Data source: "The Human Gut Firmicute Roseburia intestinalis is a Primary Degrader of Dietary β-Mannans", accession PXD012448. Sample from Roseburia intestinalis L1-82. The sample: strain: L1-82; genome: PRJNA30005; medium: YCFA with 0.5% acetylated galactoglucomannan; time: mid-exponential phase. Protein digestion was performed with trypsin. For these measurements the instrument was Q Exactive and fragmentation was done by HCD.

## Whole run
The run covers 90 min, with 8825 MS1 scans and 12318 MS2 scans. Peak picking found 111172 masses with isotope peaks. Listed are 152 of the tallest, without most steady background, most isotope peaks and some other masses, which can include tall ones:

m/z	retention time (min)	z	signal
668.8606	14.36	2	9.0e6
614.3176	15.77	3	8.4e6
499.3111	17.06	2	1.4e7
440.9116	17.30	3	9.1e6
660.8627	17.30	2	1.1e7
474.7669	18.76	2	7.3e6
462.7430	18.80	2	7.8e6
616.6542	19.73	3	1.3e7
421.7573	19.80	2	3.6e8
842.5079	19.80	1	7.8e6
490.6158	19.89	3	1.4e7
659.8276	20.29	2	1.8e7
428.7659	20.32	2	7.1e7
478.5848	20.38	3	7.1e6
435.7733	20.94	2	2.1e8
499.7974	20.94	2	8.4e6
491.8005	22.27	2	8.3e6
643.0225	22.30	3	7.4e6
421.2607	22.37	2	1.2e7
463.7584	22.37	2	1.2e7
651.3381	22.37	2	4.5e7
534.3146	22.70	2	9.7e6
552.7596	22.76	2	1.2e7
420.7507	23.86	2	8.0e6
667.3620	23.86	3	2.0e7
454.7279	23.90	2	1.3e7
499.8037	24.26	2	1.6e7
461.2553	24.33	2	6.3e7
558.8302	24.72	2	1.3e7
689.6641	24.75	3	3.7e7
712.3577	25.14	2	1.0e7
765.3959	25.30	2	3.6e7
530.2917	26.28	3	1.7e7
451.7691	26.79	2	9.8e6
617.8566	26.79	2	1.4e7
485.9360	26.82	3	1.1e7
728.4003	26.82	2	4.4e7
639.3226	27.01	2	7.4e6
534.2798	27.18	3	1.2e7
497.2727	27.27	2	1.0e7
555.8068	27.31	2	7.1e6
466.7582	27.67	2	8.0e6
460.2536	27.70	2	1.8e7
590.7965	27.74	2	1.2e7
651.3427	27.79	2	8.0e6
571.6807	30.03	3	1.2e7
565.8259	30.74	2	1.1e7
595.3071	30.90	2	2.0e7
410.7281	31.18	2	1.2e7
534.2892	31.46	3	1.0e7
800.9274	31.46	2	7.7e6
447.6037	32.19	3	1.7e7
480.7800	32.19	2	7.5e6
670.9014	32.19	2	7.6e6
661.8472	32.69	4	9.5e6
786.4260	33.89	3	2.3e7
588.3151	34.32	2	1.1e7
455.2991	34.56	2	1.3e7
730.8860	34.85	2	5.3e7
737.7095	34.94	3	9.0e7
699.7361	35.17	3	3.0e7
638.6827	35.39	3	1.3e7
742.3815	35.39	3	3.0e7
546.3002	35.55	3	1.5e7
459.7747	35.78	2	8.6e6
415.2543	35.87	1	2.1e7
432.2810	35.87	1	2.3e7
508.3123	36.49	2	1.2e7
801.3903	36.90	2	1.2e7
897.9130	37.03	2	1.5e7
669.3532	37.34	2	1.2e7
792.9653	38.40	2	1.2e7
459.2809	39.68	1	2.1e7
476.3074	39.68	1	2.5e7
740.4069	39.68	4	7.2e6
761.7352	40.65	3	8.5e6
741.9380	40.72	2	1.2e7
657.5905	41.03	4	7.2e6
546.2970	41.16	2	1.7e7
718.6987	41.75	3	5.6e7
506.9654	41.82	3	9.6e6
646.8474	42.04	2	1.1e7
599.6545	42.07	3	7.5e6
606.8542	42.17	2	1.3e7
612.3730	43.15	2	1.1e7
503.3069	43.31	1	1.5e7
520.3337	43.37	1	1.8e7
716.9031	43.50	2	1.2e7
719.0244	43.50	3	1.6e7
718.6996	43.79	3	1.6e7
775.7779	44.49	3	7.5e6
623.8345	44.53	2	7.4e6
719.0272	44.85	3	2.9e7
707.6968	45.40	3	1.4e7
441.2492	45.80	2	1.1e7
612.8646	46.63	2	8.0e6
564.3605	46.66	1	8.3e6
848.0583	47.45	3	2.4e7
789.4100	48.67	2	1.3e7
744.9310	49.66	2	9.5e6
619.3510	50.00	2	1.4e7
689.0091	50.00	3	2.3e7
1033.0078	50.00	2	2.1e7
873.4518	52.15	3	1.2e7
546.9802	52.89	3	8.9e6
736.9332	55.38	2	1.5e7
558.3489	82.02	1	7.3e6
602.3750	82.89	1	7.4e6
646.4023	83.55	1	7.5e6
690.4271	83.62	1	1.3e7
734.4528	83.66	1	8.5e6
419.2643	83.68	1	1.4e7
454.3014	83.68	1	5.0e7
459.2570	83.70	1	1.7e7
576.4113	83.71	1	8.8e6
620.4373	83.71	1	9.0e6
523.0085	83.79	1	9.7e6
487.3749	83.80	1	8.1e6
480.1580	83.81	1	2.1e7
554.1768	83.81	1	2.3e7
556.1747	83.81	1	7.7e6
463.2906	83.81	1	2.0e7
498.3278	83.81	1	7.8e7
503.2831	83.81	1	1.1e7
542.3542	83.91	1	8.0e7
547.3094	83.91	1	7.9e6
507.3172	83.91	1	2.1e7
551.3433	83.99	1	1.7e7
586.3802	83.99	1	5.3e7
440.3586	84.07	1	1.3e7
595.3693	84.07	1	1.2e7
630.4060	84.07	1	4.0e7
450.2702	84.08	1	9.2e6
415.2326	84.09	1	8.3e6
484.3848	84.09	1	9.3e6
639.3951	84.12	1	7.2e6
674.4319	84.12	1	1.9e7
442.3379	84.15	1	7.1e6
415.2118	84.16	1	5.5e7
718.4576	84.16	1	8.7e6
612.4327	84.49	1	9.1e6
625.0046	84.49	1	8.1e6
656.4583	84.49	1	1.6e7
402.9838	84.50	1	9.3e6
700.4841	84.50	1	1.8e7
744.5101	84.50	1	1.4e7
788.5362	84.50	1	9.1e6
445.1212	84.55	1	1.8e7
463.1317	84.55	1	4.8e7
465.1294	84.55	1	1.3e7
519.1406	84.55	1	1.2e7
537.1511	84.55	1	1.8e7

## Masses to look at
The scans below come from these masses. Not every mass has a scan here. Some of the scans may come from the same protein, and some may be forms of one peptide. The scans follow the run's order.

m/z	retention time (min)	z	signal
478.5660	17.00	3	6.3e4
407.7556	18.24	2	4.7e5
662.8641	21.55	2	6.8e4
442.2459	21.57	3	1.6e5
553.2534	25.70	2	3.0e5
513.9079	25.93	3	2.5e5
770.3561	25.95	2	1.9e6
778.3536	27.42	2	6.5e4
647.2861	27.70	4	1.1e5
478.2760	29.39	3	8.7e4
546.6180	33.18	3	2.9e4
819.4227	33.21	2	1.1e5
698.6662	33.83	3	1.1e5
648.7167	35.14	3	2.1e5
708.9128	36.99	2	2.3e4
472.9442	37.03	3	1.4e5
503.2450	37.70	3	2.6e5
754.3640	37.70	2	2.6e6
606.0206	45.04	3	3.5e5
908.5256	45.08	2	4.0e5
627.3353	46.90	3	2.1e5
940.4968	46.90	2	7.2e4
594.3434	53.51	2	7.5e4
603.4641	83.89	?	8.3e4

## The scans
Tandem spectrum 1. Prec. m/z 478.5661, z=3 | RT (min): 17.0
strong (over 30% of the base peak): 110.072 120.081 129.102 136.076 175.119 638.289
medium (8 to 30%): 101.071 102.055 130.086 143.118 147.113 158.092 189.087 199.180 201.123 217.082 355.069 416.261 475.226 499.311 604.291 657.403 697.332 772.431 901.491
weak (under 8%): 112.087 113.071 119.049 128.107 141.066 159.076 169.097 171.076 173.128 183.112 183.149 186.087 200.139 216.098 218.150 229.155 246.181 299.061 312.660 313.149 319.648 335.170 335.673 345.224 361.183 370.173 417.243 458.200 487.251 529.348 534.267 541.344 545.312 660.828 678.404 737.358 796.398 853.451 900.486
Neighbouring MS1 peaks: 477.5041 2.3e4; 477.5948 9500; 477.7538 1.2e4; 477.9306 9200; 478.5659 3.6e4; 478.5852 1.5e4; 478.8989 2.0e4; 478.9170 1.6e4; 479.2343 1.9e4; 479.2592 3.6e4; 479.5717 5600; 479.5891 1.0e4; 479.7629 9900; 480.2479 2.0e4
Match: (+57.02)-SGKGFYVYNADR
Estimated confidence: 45%
Competing matches: SGK(+57.02)GFYVYNADR - 25%
Too few site-determining ions to place the modification firmly.
Source protein: 3-hydroxybutyryl-CoA dehydrogenase (hbd, A0AAQ2UA55), if the peptide is right
What each peak is, taking the likeliest candidate:
112.087  immonium R-NH3
120.081  immonium F
136.076  immonium Y
158.092  y1-NH3
175.119  y1
313.149  b3-NH3
319.648  y5(2+)
361.183  y3
370.173  b4-NH3
458.200  y4-NH3
475.226  y4
534.267  b5
638.289  y5
697.332  b6
737.358  y6
796.398  b7

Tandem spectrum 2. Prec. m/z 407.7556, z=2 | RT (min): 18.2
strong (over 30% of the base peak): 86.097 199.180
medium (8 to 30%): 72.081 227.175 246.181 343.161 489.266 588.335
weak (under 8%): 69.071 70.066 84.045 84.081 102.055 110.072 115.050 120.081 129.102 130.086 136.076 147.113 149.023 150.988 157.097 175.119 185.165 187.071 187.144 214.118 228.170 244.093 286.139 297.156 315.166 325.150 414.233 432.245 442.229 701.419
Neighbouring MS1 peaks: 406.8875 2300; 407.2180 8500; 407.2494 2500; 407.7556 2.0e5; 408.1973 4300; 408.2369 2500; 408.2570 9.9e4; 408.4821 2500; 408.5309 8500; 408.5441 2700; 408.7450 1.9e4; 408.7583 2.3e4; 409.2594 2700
Match: LIVGGEVK
Estimated confidence: 99%
Source protein: Dihydroorotate dehydrogenase B (NAD(+)), electron transfer subunit (RIL182_01612, C7G818)
What each peak is:
72.081  immonium V
84.045  immonium E-H2O
84.081  immonium K-NH3
86.097  immonium L/I
102.055  immonium E
115.050  int GG
129.102  y1-H2O
130.086  y1-NH3
147.113  y1
157.097  int VG
187.071  int GE
199.180  a2
214.118  int VGG
227.175  b2
228.170  y2-H2O
244.093  int GGE
246.181  y2
286.139  int GEV
343.161  int VGGE
414.233  y4-H2O
432.245  y4
489.266  y5
588.335  y6
701.419  y7

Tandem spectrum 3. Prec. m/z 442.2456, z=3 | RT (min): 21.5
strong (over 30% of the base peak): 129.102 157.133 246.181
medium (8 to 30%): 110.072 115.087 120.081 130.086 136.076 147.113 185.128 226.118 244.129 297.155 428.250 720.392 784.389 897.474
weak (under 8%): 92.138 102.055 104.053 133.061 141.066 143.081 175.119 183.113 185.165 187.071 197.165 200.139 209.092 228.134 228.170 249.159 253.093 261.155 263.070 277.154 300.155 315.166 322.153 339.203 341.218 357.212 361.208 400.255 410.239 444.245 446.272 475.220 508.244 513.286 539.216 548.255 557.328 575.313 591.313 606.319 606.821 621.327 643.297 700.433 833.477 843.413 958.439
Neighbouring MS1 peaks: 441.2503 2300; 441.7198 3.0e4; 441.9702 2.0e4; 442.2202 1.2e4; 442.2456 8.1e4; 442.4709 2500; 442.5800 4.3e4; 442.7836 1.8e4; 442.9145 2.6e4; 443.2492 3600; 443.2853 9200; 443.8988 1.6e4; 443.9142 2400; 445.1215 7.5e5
Match: LADKIYLM(+15.99)DVK
Estimated confidence: 99%
Source protein: Dihydroorotate dehydrogenase B (NAD(+)), electron transfer subunit (RIL182_01612, C7G818)
What each peak is:
104.053  immonium M
129.102  y1-H2O
130.086  y1-NH3
136.076  immonium Y
147.113  y1
157.133  a2
185.128  b2
228.170  y2-H2O
246.181  y2
300.155  b3
315.166  int ADK
357.212  int DKI
361.208  y3
400.255  a4
410.239  b4-H2O
428.250  b4
444.245  y4-CH4SO
475.220  int LM(+15.99)DV
508.244  y4
513.286  y8(2+)
539.216  int YLM(+15.99)D
557.328  y5-CH4SO
606.319  y10(2+)
606.821  y10(2+) iso1
621.327  y5
720.392  y6-CH4SO
784.389  y6
833.477  y7-CH4SO
897.474  y7

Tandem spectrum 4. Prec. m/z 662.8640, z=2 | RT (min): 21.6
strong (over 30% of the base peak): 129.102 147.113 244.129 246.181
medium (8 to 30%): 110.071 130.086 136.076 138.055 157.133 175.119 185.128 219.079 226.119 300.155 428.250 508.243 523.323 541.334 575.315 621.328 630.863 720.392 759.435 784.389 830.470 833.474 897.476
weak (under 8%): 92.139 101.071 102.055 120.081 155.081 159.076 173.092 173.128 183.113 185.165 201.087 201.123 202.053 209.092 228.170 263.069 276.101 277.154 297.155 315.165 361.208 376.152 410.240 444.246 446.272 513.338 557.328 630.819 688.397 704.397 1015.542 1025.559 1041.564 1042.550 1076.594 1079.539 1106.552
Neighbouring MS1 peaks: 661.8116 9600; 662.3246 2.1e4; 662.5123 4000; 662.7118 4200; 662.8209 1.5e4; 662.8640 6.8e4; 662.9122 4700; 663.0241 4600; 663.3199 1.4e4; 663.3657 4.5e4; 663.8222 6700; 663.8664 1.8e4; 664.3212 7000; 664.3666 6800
Same neutral mass as scan 3, in a different charge state and at about the same time. Shared peaks include scan 3's b4, y1, y2, y3, y4, y5, y6 and y7.
Match: LADKIYLM(+15.99)DVK
Estimated confidence: 99%
Source protein: Dihydroorotate dehydrogenase B (NAD(+)), electron transfer subunit (RIL182_01612, C7G818)
What each peak is:
129.102  y1-H2O
130.086  y1-NH3
136.076  immonium Y
147.113  y1
157.133  a2
185.128  b2
228.170  y2-H2O
246.181  y2
300.155  b3
315.165  int ADK
361.208  y3
376.152  int LM(+15.99)D
410.240  b4-H2O
428.250  b4
444.246  y4-CH4SO
508.243  y4
513.338  a5
523.323  b5-H2O
541.334  b5
557.328  y5-CH4SO
621.328  y5
630.863  prec-CH4SO(2+)
704.397  b6
720.392  y6-CH4SO
784.389  y6
833.474  y7-CH4SO
897.476  y7
1015.542  b9-CH4SO
1076.594  y9-CH4SO
1079.539  b9

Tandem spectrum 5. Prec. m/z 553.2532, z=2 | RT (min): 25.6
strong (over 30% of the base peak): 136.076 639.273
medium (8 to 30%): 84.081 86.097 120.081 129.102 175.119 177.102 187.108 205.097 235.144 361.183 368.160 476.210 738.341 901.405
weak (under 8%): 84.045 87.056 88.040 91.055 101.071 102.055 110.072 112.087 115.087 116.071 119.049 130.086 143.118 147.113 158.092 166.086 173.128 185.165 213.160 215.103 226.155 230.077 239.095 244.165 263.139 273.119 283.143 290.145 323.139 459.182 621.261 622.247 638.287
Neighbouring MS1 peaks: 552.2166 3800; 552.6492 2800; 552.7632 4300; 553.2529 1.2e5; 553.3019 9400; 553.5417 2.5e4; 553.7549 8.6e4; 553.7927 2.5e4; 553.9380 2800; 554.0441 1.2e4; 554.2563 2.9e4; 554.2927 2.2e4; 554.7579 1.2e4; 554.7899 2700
Match: GFYVYN(+0.98)ADR
Estimated confidence: 99%
Source protein: 3-hydroxybutyryl-CoA dehydrogenase (hbd, A0AAQ2UA55)
What each peak is:
88.040  immonium D
112.087  immonium R-NH3
120.081  immonium F
136.076  immonium Y
158.092  y1-NH3
175.119  y1
177.102  a2
205.097  b2
235.144  int YV-CO
263.139  int YV
273.119  y2-NH3
290.145  y2
361.183  y3
368.160  b3
459.182  y4-NH3
476.210  y4
621.261  y5-H2O
622.247  y5-NH3
639.273  y5
738.341  y6
901.405  y7

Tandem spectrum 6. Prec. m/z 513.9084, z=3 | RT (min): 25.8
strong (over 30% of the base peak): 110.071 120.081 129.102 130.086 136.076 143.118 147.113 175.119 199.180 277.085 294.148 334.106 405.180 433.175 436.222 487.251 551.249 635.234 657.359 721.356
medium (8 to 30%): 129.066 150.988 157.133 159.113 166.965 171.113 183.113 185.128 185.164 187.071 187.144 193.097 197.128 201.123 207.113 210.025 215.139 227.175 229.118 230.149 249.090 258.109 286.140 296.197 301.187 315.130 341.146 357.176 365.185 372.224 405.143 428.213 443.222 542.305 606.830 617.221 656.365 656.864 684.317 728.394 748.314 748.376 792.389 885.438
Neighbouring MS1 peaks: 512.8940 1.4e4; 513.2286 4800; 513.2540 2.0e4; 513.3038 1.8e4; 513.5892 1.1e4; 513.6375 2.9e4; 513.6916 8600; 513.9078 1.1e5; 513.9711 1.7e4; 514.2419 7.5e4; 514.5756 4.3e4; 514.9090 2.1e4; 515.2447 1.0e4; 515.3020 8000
Match: M(+15.99)EGVSDIAGIDAAM(+15.99)K
Estimated confidence: 99%
Source protein: 3-hydroxybutyryl-CoA dehydrogenase (hbd, A0AAQ2UA55)
What each peak is:
129.102  y1-H2O
130.086  y1-NH3
147.113  y1
230.149  y2-CH4SO
249.090  a2
258.109  int DAA
277.085  b2
286.140  int EGV
294.148  y2
301.187  y3-CH4SO
334.106  b3
357.176  int DIAG
365.185  y3
372.224  y4-CH4SO
405.143  int DAAM(+15.99)
405.180  a4
433.175  b4
436.222  y4
487.251  y5-CH4SO
551.249  y5
617.221  b6-H2O
635.234  b6
657.359  y7-CH4SO
684.317  b7-CH4SO
721.356  y7
728.394  y8-CH4SO
748.314  b7
792.389  y8

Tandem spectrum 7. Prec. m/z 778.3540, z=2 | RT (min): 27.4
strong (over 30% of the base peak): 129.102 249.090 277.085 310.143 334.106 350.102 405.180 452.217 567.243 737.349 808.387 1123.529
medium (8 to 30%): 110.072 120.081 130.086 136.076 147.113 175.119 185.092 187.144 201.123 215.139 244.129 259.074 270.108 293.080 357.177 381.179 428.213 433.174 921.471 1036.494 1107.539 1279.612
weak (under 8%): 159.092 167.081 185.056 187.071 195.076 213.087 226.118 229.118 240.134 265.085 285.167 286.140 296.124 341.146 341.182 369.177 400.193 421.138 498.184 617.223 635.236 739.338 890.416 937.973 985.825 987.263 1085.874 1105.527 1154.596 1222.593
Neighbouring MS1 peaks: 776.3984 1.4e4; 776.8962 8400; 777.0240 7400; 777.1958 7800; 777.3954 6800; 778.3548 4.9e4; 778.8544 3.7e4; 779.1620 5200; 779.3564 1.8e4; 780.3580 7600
Against scan 6, this peptide measures about 15.99 Da heavier. The peaks in common include that scan's b2, b3, b4, b6 and y1. Moved by the same mass: scan 6's y2 to 310.143, y3 to 381.179, y4 to 452.217, y5 to 567.243, y7 to 737.349.
Match: M(+15.99)EGVSDIAGIDAAM(+31.99)K
Estimated confidence: 90%
Source protein: 3-hydroxybutyryl-CoA dehydrogenase (hbd, A0AAQ2UA55)
What each peak is:
129.102  y1-H2O
130.086  y1-NH3
147.113  y1
187.071  int EG
201.123  int DI-CO
213.087  b2-CH4SO
226.118  int GVS-H2O
229.118  int DI
244.129  int GVS
249.090  a2
259.074  b2-H2O
270.108  b3-CH4SO
277.085  b2
286.140  int EGV
310.143  y2
334.106  b3
357.177  int DIAG
369.177  y7(2+)
381.179  y3
405.180  a4
421.138  int DAAM(+31.99)
433.174  b4
452.217  y4
567.243  y5
617.223  b6-H2O
635.236  b6
737.349  y7
808.387  y8
921.471  y9
1036.494  y10
1105.527  y11-H2O
1123.529  y11
1222.593  y12
1279.612  y13

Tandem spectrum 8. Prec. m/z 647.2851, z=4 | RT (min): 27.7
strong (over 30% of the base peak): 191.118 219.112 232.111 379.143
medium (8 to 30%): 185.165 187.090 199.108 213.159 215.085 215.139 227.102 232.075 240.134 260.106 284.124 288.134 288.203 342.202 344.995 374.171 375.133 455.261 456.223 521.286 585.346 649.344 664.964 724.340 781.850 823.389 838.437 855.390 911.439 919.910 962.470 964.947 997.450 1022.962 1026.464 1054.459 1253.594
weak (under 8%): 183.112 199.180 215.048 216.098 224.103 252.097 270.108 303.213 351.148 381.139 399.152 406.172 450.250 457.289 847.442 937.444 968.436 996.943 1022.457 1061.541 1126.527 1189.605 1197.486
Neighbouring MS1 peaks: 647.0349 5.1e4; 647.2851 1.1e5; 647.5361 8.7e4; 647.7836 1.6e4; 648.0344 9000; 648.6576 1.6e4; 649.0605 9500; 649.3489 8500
Match: FAC(+57.02)VDGPEFDGHQVDFDQAM(+15.99)KR with an M+1 precursor
Estimated confidence: 99%
Source protein: Dihydroorotate dehydrogenase B (NAD(+)), electron transfer subunit (RIL182_01612, C7G818)
What each peak is:
191.118  a2
219.112  b2
270.108  int DGP
284.124  int GPE
303.213  y2
351.148  a3
374.171  int PEF
375.133  int C(+57.02)VD
379.143  b3
399.152  int DGPE
450.250  y3
456.223  y7(2+)
457.289  y4-CH4SO
521.286  y4
585.346  y5-CH4SO
649.344  y5
664.964  y17(3+)
724.340  y12(2+)
781.850  y13(2+)
823.389  y14-CH4SO(2+)
847.442  y7-CH4SO
855.390  y14(2+)
911.439  y7
919.910  y15(2+)
962.470  y8-CH4SO
964.947  y17-CH4SO(2+)
968.436  y16(2+)
996.943  y17(2+)
997.450  y17(2+) iso1
1022.457  y18-CH4SO(2+)
1022.962  y18-CH4SO(2+) iso1
1026.464  y8
1054.459  y18(2+)
1061.541  y9-CH4SO
1197.486  b21-NH3(2+)
1253.594  y10

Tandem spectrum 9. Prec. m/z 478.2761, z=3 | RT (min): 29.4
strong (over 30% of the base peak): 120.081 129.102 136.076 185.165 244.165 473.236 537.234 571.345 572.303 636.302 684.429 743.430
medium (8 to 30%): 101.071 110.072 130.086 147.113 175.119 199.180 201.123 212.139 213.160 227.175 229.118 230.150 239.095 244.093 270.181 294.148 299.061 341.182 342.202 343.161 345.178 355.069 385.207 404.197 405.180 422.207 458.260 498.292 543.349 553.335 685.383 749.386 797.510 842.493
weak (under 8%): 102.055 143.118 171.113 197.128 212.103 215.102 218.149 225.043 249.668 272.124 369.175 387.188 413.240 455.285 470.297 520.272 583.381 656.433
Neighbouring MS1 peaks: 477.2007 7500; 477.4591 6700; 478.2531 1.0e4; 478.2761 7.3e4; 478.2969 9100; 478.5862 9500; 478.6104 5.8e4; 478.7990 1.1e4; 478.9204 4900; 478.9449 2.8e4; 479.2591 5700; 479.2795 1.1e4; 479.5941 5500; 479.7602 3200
Match: TKDLLILVDQM(+15.99)K
Estimated confidence: 99%
Source protein: Dihydroorotate dehydrogenase B (NAD(+)), electron transfer subunit (RIL182_01612, C7G818)
What each peak is:
101.071  immonium Q
129.102  y1-H2O
130.086  y1-NH3
147.113  y1
212.139  b2-H2O
230.150  b2
294.148  y2
342.202  int DLL
343.161  int VDQ
345.178  b3
404.197  y3-H2O
405.180  y3-NH3
422.207  y3
455.285  int DLLI
458.260  b4
470.297  int KDLL
473.236  y4-CH4SO
537.234  y4
543.349  a5
553.335  b5-H2O
571.345  b5
572.303  y5-CH4SO
636.302  y5
656.433  a6
684.429  b6
685.383  y6-CH4SO
749.386  y6
797.510  b7

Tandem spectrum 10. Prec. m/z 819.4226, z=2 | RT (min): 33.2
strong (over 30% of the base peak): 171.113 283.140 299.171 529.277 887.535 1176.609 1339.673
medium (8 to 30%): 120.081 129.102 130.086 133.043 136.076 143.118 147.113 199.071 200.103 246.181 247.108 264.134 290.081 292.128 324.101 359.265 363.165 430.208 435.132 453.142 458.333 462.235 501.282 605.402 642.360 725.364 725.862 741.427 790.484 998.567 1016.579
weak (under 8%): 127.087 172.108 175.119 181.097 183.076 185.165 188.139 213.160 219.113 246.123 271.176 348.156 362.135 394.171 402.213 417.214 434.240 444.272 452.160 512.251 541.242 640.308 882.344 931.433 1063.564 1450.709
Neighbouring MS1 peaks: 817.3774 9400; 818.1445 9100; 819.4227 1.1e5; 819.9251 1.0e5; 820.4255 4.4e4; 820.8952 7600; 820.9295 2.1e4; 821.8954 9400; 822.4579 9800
Match: VAQYC(+57.02)EPGQFVIVK
Estimated confidence: 99%
Source protein: Dihydroorotate dehydrogenase B (NAD(+)), electron transfer subunit (RIL182_01612, C7G818)
What each peak is:
120.081  immonium F
129.102  y1-H2O
130.086  y1-NH3
133.043  immonium C(cam)
136.076  immonium Y
143.118  a2
147.113  y1
171.113  b2
172.108  int AQ-CO
185.165  int VI-CO
200.103  int AQ
213.160  int VI
246.181  y2
264.134  int QY-CO
271.176  a3
283.140  int PGQ
290.081  int C(+57.02)E
292.128  int QY
299.171  b3
324.101  int YC(+57.02)
359.265  y3
363.165  int AQY
430.208  int PGQF
434.240  a4
435.132  int YC(+57.02)E-H2O
444.272  y8(2+)
452.160  int QYC(+57.02)
453.142  int YC(+57.02)E
458.333  y4
462.235  b4
529.277  int PGQFV
605.402  y5
642.360  int PGQFVI
725.364  y12-H2O(2+)
725.862  y12-NH3(2+)
790.484  y7
887.535  y8
998.567  y9-H2O
1016.579  y9
1176.609  y10
1339.673  y11
1450.709  y12-NH3

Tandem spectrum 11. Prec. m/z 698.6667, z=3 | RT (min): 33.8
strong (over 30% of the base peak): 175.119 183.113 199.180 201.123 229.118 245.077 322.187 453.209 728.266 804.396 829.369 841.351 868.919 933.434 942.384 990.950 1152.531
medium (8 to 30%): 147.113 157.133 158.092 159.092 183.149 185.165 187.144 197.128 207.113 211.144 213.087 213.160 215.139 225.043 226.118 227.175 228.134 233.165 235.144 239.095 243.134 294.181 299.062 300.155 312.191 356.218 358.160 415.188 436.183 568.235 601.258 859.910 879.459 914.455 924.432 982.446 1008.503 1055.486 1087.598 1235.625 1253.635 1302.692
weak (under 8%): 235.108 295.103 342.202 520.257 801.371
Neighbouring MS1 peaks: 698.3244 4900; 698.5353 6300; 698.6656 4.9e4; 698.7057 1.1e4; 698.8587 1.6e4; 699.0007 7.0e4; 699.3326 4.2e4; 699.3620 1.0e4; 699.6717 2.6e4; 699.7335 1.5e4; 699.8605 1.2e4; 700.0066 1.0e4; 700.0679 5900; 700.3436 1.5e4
Match: IDEEGERIPLTIC(+57.02)DYDR
Estimated confidence: 99%
Source protein: Dihydroorotate dehydrogenase B (NAD(+)), electron transfer subunit (RIL182_01612, C7G818)
What each peak is:
158.092  y1-NH3
175.119  y1
183.149  int IP-CO
187.144  int LT-CO
197.128  int LT-H2O
201.123  a2
211.144  int IP
215.139  int LT
229.118  b2
245.077  int DE
294.181  int PLT-H2O
312.191  int PLT
358.160  b3
415.188  b7(2+)
436.183  y3-NH3
453.209  y3
520.257  b9(2+)
568.235  y4
728.266  y5
801.371  a7
804.396  y13(2+)
829.369  b7
841.351  y6
859.910  y14-H2O(2+)
868.919  y14(2+)
933.434  y15(2+)
982.446  y16-NH3(2+)
990.950  y16(2+)
1055.486  y8
1152.531  y9
1235.625  b11-H2O
1253.635  b11

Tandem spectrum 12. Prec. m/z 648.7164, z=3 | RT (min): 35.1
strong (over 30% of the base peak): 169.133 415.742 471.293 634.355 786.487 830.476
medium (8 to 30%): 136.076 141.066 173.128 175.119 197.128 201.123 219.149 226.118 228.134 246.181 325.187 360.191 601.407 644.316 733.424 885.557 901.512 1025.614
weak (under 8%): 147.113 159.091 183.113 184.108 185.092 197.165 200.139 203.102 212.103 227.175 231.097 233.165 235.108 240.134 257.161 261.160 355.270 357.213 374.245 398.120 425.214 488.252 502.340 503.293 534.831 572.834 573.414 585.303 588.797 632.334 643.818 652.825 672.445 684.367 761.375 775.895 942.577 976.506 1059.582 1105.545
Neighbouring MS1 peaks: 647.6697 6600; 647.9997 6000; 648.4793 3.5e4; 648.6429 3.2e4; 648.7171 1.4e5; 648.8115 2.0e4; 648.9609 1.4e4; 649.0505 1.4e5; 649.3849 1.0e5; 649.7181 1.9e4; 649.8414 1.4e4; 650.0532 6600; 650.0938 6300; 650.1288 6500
Match: KILFVAGGVGTAPVYPQVK
Estimated confidence: 99%
Source protein: Dihydroorotate dehydrogenase B (NAD(+)), electron transfer subunit (RIL182_01612, C7G818)
What each peak is:
136.076  immonium Y
147.113  y1
169.133  b3-H2O(2+)
197.128  int PV
200.139  int QV-CO
226.118  int PQ
227.175  int IL
228.134  int QV
233.165  int LF-CO
246.181  y2
261.160  int LF
325.187  int PQV
355.270  b3
357.213  y3-NH3
360.191  int PVY
374.245  int ILF
415.742  y7(2+)
471.293  y4
488.252  int VYPQ
502.340  b4
573.414  a5
585.303  int PVYPQ
601.407  b5
634.355  y5
672.445  b6
684.367  int PVYPQV
733.424  y6
786.487  b8
830.476  y7
885.557  b9
901.512  y8
942.577  b10
1025.614  b11-H2O
1059.582  y10

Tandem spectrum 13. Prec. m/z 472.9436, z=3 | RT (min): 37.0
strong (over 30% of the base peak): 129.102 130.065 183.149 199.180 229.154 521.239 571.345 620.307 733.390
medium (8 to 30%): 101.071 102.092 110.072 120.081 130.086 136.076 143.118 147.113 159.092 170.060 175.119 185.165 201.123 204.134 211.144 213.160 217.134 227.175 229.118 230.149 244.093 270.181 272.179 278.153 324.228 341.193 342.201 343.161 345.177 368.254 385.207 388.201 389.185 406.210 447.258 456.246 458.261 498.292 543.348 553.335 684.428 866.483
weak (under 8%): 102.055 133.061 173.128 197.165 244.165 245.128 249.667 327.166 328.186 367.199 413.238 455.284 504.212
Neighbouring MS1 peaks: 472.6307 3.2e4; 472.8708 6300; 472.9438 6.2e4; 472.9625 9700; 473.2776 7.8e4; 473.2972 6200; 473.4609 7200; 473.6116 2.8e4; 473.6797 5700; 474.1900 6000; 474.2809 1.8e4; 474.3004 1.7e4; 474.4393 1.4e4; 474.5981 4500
Against scan 9, this peptide measures about 16.00 Da lighter. Recurring here: scan 9's b2, b3, b4, b5, b6 and y1. Shifted by that mass: scan 9's y2 to 278.153, y3 to 406.210, y4 to 521.239, y5 to 620.307, y6 to 733.390.
Match: TKDLLILVDQMK
Estimated confidence: 99%
Source protein: Dihydroorotate dehydrogenase B (NAD(+)), electron transfer subunit (RIL182_01612, C7G818)
What each peak is:
101.071  immonium Q
129.102  y1-H2O
130.086  y1-NH3
147.113  y1
230.149  b2
278.153  y2
327.166  b3-H2O
328.186  int LVD
342.201  int DLL
343.161  int VDQ
345.177  b3
367.199  y6(2+)
388.201  y3-H2O
389.185  y3-NH3
406.210  y3
455.284  int DLLI
456.246  int LVDQ
458.261  b4
504.212  y4-NH3
521.239  y4
543.348  a5
553.335  b5-H2O
571.345  b5
620.307  y5
684.428  b6
733.390  y6

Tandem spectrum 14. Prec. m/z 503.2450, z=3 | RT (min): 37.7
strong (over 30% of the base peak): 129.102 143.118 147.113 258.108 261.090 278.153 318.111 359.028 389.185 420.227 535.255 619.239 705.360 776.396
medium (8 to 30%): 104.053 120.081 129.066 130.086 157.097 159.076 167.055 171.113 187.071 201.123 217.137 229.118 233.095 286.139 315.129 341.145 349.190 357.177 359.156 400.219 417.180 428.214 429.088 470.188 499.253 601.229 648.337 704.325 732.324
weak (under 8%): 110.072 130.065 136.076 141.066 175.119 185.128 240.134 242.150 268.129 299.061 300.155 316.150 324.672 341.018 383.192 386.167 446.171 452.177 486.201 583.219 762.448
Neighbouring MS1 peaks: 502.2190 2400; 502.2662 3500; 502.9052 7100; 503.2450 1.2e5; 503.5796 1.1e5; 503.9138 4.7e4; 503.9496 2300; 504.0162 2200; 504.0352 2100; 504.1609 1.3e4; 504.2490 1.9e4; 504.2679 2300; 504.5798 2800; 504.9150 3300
Match: MEGVSDIAGIDAAMK
Estimated confidence: 99%
Source protein: 3-hydroxybutyryl-CoA dehydrogenase (hbd, A0AAQ2UA55)
What each peak is:
104.053  immonium M
129.066  int AG
129.102  y1-H2O
130.086  y1-NH3
143.118  int GI-CO
147.113  y1
157.097  int GV
159.076  int EG-CO
171.113  int GI
185.128  int IA
187.071  int EG
201.123  int DI-CO
229.118  int DI
233.095  a2
242.150  int IAG
258.108  int DAA
261.090  b2
268.129  y5(2+)
278.153  y2
286.139  int EGV
300.155  int DIA
316.150  int SDI
318.111  b3
324.672  y6(2+)
349.190  y3
357.177  int DIAG
359.156  int GVSD
389.185  a4
417.180  b4
420.227  y4
486.201  b5-H2O
535.255  y5
601.229  b6-H2O
619.239  b6
648.337  y6
704.325  a7
705.360  y7
732.324  b7
776.396  y8

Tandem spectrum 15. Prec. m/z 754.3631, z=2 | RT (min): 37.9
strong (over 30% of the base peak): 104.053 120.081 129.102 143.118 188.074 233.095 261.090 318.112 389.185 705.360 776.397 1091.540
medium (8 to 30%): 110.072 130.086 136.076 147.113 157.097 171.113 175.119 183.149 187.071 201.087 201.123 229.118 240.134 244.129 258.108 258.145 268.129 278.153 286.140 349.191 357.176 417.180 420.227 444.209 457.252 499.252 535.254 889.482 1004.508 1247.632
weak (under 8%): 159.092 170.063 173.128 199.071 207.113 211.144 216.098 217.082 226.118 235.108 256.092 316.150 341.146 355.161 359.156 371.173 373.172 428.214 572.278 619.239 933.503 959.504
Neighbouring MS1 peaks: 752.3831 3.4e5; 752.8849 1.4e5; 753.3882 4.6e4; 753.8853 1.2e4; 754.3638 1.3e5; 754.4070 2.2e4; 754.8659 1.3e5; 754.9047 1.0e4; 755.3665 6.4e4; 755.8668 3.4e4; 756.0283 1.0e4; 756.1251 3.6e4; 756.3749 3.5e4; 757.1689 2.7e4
The same neutral mass as scan 14, in a different charge state and at about the same time. Shared peaks include that scan's b6, y1, y2, y3, y4, y5, y7 and y8.
Match: MEGVSDIAGIDAAMK
Estimated confidence: 99%
Source protein: 3-hydroxybutyryl-CoA dehydrogenase (hbd, A0AAQ2UA55)
What each peak is:
104.053  immonium M
129.102  y1-H2O
130.086  y1-NH3
143.118  int GI-CO
147.113  y1
157.097  int GV
171.113  int GI
187.071  int EG
201.123  int DI-CO
226.118  int GVS-H2O
229.118  int DI
233.095  a2
244.129  int GVS
258.108  int DAA
261.090  b2
268.129  int EGV-H2O
278.153  y2
286.140  int EGV
316.150  int SDI
318.112  b3
349.191  y3
357.176  int DIAG
359.156  int GVSD
373.172  int EGVS
389.185  a4
417.180  b4
420.227  y4
535.254  y5
619.239  b6
705.360  y7
776.397  y8
889.482  y9
1004.508  y10
1091.540  y11
1247.632  y13

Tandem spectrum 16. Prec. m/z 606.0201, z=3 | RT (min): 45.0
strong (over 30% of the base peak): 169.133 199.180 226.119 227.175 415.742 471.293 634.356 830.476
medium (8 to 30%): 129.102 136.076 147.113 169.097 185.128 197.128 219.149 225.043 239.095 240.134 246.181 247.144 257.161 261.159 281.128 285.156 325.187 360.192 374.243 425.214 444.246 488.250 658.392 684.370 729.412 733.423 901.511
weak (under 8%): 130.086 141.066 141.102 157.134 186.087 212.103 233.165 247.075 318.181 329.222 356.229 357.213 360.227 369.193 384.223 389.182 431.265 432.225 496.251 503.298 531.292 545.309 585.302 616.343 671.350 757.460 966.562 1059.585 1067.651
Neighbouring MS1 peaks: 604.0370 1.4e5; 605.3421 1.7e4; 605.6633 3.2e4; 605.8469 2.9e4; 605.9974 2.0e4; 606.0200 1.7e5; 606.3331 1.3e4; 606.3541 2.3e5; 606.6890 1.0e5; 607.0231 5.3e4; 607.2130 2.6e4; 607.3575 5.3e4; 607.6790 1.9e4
Against scan 12, the neutral mass is about 128.09 Da lighter. Shared peaks include scan 12's y2, y4, y5, y6, y7, y7(2+), y8 and y10. Moved by the same mass: scan 12's b3 to 227.175 (b2 here), b4 to 374.243 (b3 here), b8 to 658.392 (b7 here), b9 to 757.460 (b8 here).
Match: ILFVAGGVGTAPVYPQVK
Estimated confidence: 99%
Source protein: Dihydroorotate dehydrogenase B (NAD(+)), electron transfer subunit (RIL182_01612, C7G818)
What each peak is:
129.102  y1-H2O
130.086  y1-NH3
136.076  immonium Y
141.102  int AP-CO
147.113  y1
169.097  int AP
169.133  int PV-CO
186.087  int AGG
197.128  int PV
199.180  a2
219.149  int FV-CO
226.119  int PQ
227.175  b2
233.165  int LF-CO
246.181  y2
247.144  int FV
261.159  int LF
285.156  int VAGG
318.181  int FVA
325.187  int PQV
356.229  b3-H2O
357.213  y3-NH3
360.192  int PVY
360.227  int LFV
374.243  b3
389.182  int YPQ
415.742  y7(2+)
431.265  int LFVA
471.293  y4
488.250  int VYPQ
585.302  int PVYPQ
634.356  y5
658.392  b7
684.370  int PVYPQV
733.423  y6
757.460  b8
830.476  y7
901.511  y8
1059.585  y10

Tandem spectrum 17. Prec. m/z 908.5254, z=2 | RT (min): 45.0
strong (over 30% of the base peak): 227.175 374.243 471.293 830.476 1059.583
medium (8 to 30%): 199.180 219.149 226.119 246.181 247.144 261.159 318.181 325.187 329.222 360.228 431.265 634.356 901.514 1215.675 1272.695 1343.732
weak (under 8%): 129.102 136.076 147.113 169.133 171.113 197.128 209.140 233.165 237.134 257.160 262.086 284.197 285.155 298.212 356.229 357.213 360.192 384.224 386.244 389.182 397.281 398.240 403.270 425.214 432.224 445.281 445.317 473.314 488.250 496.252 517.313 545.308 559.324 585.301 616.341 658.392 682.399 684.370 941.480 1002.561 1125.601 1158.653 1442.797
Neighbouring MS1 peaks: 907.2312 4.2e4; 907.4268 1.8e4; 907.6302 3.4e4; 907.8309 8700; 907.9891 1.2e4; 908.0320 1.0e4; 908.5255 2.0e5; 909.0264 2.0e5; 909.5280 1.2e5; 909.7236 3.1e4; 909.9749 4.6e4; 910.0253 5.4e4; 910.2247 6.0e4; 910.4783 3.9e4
Same neutral mass as scan 16, in a different charge state and at about the same time. The peaks in common include that scan's b7, y1, y2, y4, y5, y7, y8 and y10.
Match: ILFVAGGVGTAPVYPQVK
Estimated confidence: 99%
Source protein: Dihydroorotate dehydrogenase B (NAD(+)), electron transfer subunit (RIL182_01612, C7G818)
What each peak is:
129.102  y1-H2O
136.076  immonium Y
147.113  y1
169.133  int PV-CO
171.113  int VA
197.128  int PV
199.180  a2
219.149  int FV-CO
226.119  int PQ
227.175  b2
233.165  int LF-CO
246.181  y2
247.144  int FV
261.159  int LF
285.155  int VAGG
318.181  int FVA
325.187  int PQV
356.229  b3-H2O
357.213  y3-NH3
360.192  int PVY
360.228  int LFV
374.243  b3
389.182  int YPQ
431.265  int LFVA
445.317  a4
471.293  y4
473.314  b4
488.250  int VYPQ
585.301  int PVYPQ
634.356  y5
658.392  b7
684.370  int PVYPQV
830.476  y7
901.514  y8
1002.561  y9
1059.583  y10
1158.653  y11
1215.675  y12
1272.695  y13
1343.732  y14
1442.797  b15

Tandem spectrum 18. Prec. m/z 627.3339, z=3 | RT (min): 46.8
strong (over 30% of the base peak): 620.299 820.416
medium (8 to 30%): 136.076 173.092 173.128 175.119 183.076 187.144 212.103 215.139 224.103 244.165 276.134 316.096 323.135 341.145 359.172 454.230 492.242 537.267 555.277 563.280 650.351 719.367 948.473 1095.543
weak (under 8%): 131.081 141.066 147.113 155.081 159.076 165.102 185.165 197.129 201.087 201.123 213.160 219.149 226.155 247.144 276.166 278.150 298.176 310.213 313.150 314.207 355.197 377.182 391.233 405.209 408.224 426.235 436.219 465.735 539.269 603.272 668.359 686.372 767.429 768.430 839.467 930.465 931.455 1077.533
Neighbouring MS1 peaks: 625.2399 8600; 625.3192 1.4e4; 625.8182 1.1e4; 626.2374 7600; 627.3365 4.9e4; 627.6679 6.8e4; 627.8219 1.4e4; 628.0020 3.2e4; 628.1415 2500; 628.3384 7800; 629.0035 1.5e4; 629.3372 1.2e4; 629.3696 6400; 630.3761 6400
Match: EAGTITIVFQTVGASTER
Estimated confidence: 99%
Source protein: Dihydroorotate dehydrogenase B (NAD(+)), electron transfer subunit (RIL182_01612, C7G818)
What each peak is:
131.081  int GT-CO
141.066  int GT-H2O
159.076  int GT
173.092  a2
173.128  int TV-CO
175.119  y1
183.076  b2-H2O
185.165  int IV-CO
187.144  int TI-CO
197.129  int TI-H2O
201.087  b2
201.123  int TV
213.160  int IV
215.139  int TI
219.149  int VF-CO
247.144  int VF
276.134  int FQ
314.207  int TIV
341.145  b4-H2O
359.172  int FQT-H2O
377.182  int FQT
405.209  y3
454.230  b5-H2O
465.735  y9-H2O(2+)
492.242  y4
539.269  y10-H2O(2+)
555.277  b6-H2O
563.280  y5
603.272  y6-NH3
620.299  y6
668.359  b7-H2O
686.372  b7
719.367  y7
767.429  b8-H2O
820.416  y8
930.465  y9-H2O
931.455  y9-NH3
948.473  y9
1077.533  y10-H2O
1095.543  y10

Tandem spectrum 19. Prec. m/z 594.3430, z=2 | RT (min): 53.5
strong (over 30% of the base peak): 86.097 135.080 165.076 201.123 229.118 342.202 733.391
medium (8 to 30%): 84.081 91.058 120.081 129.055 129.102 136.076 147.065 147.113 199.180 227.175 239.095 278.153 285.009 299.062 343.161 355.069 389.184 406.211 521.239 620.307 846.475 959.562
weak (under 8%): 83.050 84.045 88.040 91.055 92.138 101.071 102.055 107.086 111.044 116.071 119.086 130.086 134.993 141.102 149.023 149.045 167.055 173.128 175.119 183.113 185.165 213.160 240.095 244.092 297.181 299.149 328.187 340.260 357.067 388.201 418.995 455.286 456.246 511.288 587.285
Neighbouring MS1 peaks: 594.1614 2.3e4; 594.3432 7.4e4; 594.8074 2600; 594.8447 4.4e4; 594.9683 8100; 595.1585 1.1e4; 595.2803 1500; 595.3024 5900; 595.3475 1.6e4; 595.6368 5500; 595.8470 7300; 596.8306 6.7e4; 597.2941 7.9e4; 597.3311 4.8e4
Relative to scan 13, this peptide measures about 229.14 Da lighter. The peaks in common include scan 13's y1, y2, y3, y4, y5 and y6. Shifted by that mass: scan 13's b4 to 229.118 (b2 here), b5 to 342.202 (b3 here), b6 to 455.286 (b4 here).
Match: DLLILVDQMK
Estimated confidence: 99%
Source protein: Dihydroorotate dehydrogenase B (NAD(+)), electron transfer subunit (RIL182_01612, C7G818)
What each peak is:
84.045  immonium Q-NH3
84.081  immonium K-NH3
86.097  immonium L/I
88.040  a1
101.071  immonium Q
129.102  y1-H2O
130.086  y1-NH3
147.113  y1
185.165  int LV-CO
199.180  int LL-CO
201.123  a2
213.160  int LV
227.175  int LL
229.118  b2
244.092  int DQ
278.153  y2
328.187  int LVD
340.260  int LLI
342.202  b3
343.161  int VDQ
388.201  y3-H2O
389.184  y3-NH3
406.211  y3
455.286  b4
456.246  int LVDQ
521.239  y4
620.307  y5
733.391  y6
846.475  y7
959.562  y8

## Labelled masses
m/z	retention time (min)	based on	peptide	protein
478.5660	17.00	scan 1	(+57.02)-SGKGFYVYNADR (only a guess)	hbd, if the peptide is right
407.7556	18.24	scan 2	LIVGGEVK	Dihydroorotate dehydrogenase B (NAD(+)), electron transfer subunit (C7G818)
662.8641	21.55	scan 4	LADKIYLM(+15.99)DVK	Dihydroorotate dehydrogenase B (NAD(+)), electron transfer subunit (C7G818)
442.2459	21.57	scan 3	LADKIYLM(+15.99)DVK	Dihydroorotate dehydrogenase B (NAD(+)), electron transfer subunit (C7G818)
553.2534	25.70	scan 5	GFYVYN(+0.98)ADR	hbd
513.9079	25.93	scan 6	M(+15.99)EGVSDIAGIDAAM(+15.99)K	hbd
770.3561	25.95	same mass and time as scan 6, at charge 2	M(+15.99)EGVSDIAGIDAAM(+15.99)K	hbd
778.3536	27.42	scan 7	M(+15.99)EGVSDIAGIDAAM(+31.99)K	hbd
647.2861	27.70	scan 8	FAC(+57.02)VDGPEFDGHQVDFDQAM(+15.99)KR with an M+1 precursor	Dihydroorotate dehydrogenase B (NAD(+)), electron transfer subunit (C7G818)
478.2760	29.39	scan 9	TKDLLILVDQM(+15.99)K	Dihydroorotate dehydrogenase B (NAD(+)), electron transfer subunit (C7G818)
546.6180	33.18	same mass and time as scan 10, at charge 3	VAQYC(+57.02)EPGQFVIVK	Dihydroorotate dehydrogenase B (NAD(+)), electron transfer subunit (C7G818)
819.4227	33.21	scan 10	VAQYC(+57.02)EPGQFVIVK	Dihydroorotate dehydrogenase B (NAD(+)), electron transfer subunit (C7G818)
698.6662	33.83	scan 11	IDEEGERIPLTIC(+57.02)DYDR	Dihydroorotate dehydrogenase B (NAD(+)), electron transfer subunit (C7G818)
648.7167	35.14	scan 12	KILFVAGGVGTAPVYPQVK	Dihydroorotate dehydrogenase B (NAD(+)), electron transfer subunit (C7G818)
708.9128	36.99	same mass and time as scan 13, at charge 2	TKDLLILVDQMK	Dihydroorotate dehydrogenase B (NAD(+)), electron transfer subunit (C7G818)
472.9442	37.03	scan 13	TKDLLILVDQMK	Dihydroorotate dehydrogenase B (NAD(+)), electron transfer subunit (C7G818)
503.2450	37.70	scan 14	MEGVSDIAGIDAAMK	hbd
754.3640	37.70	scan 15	MEGVSDIAGIDAAMK	hbd
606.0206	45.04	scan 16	ILFVAGGVGTAPVYPQVK	Dihydroorotate dehydrogenase B (NAD(+)), electron transfer subunit (C7G818)
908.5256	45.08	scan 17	ILFVAGGVGTAPVYPQVK	Dihydroorotate dehydrogenase B (NAD(+)), electron transfer subunit (C7G818)
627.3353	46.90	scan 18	EAGTITIVFQTVGASTER	Dihydroorotate dehydrogenase B (NAD(+)), electron transfer subunit (C7G818)
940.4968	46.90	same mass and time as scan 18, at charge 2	EAGTITIVFQTVGASTER	Dihydroorotate dehydrogenase B (NAD(+)), electron transfer subunit (C7G818)
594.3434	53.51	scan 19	DLLILVDQMK	Dihydroorotate dehydrogenase B (NAD(+)), electron transfer subunit (C7G818)
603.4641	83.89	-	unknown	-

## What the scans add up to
- Scans 2, 3, 4, 8, 9, 10, 11, 12, 13, 16, 17, 18 and 19: 10 peptides of Dihydroorotate dehydrogenase B (NAD(+)), electron transfer subunit (RIL182_01612, C7G818). These scans cover residues 10-20, 24-72, 107-125, 142-153 and 234-263 of its 292 residues.
- Scans 5, 6, 7, 14 and 15: 2 peptides of 3-hydroxybutyryl-CoA dehydrogenase (hbd, A0AAQ2UA55). These scans cover residues 201-215 and 274-282 of its 290 residues. Scan 1 may belong here too.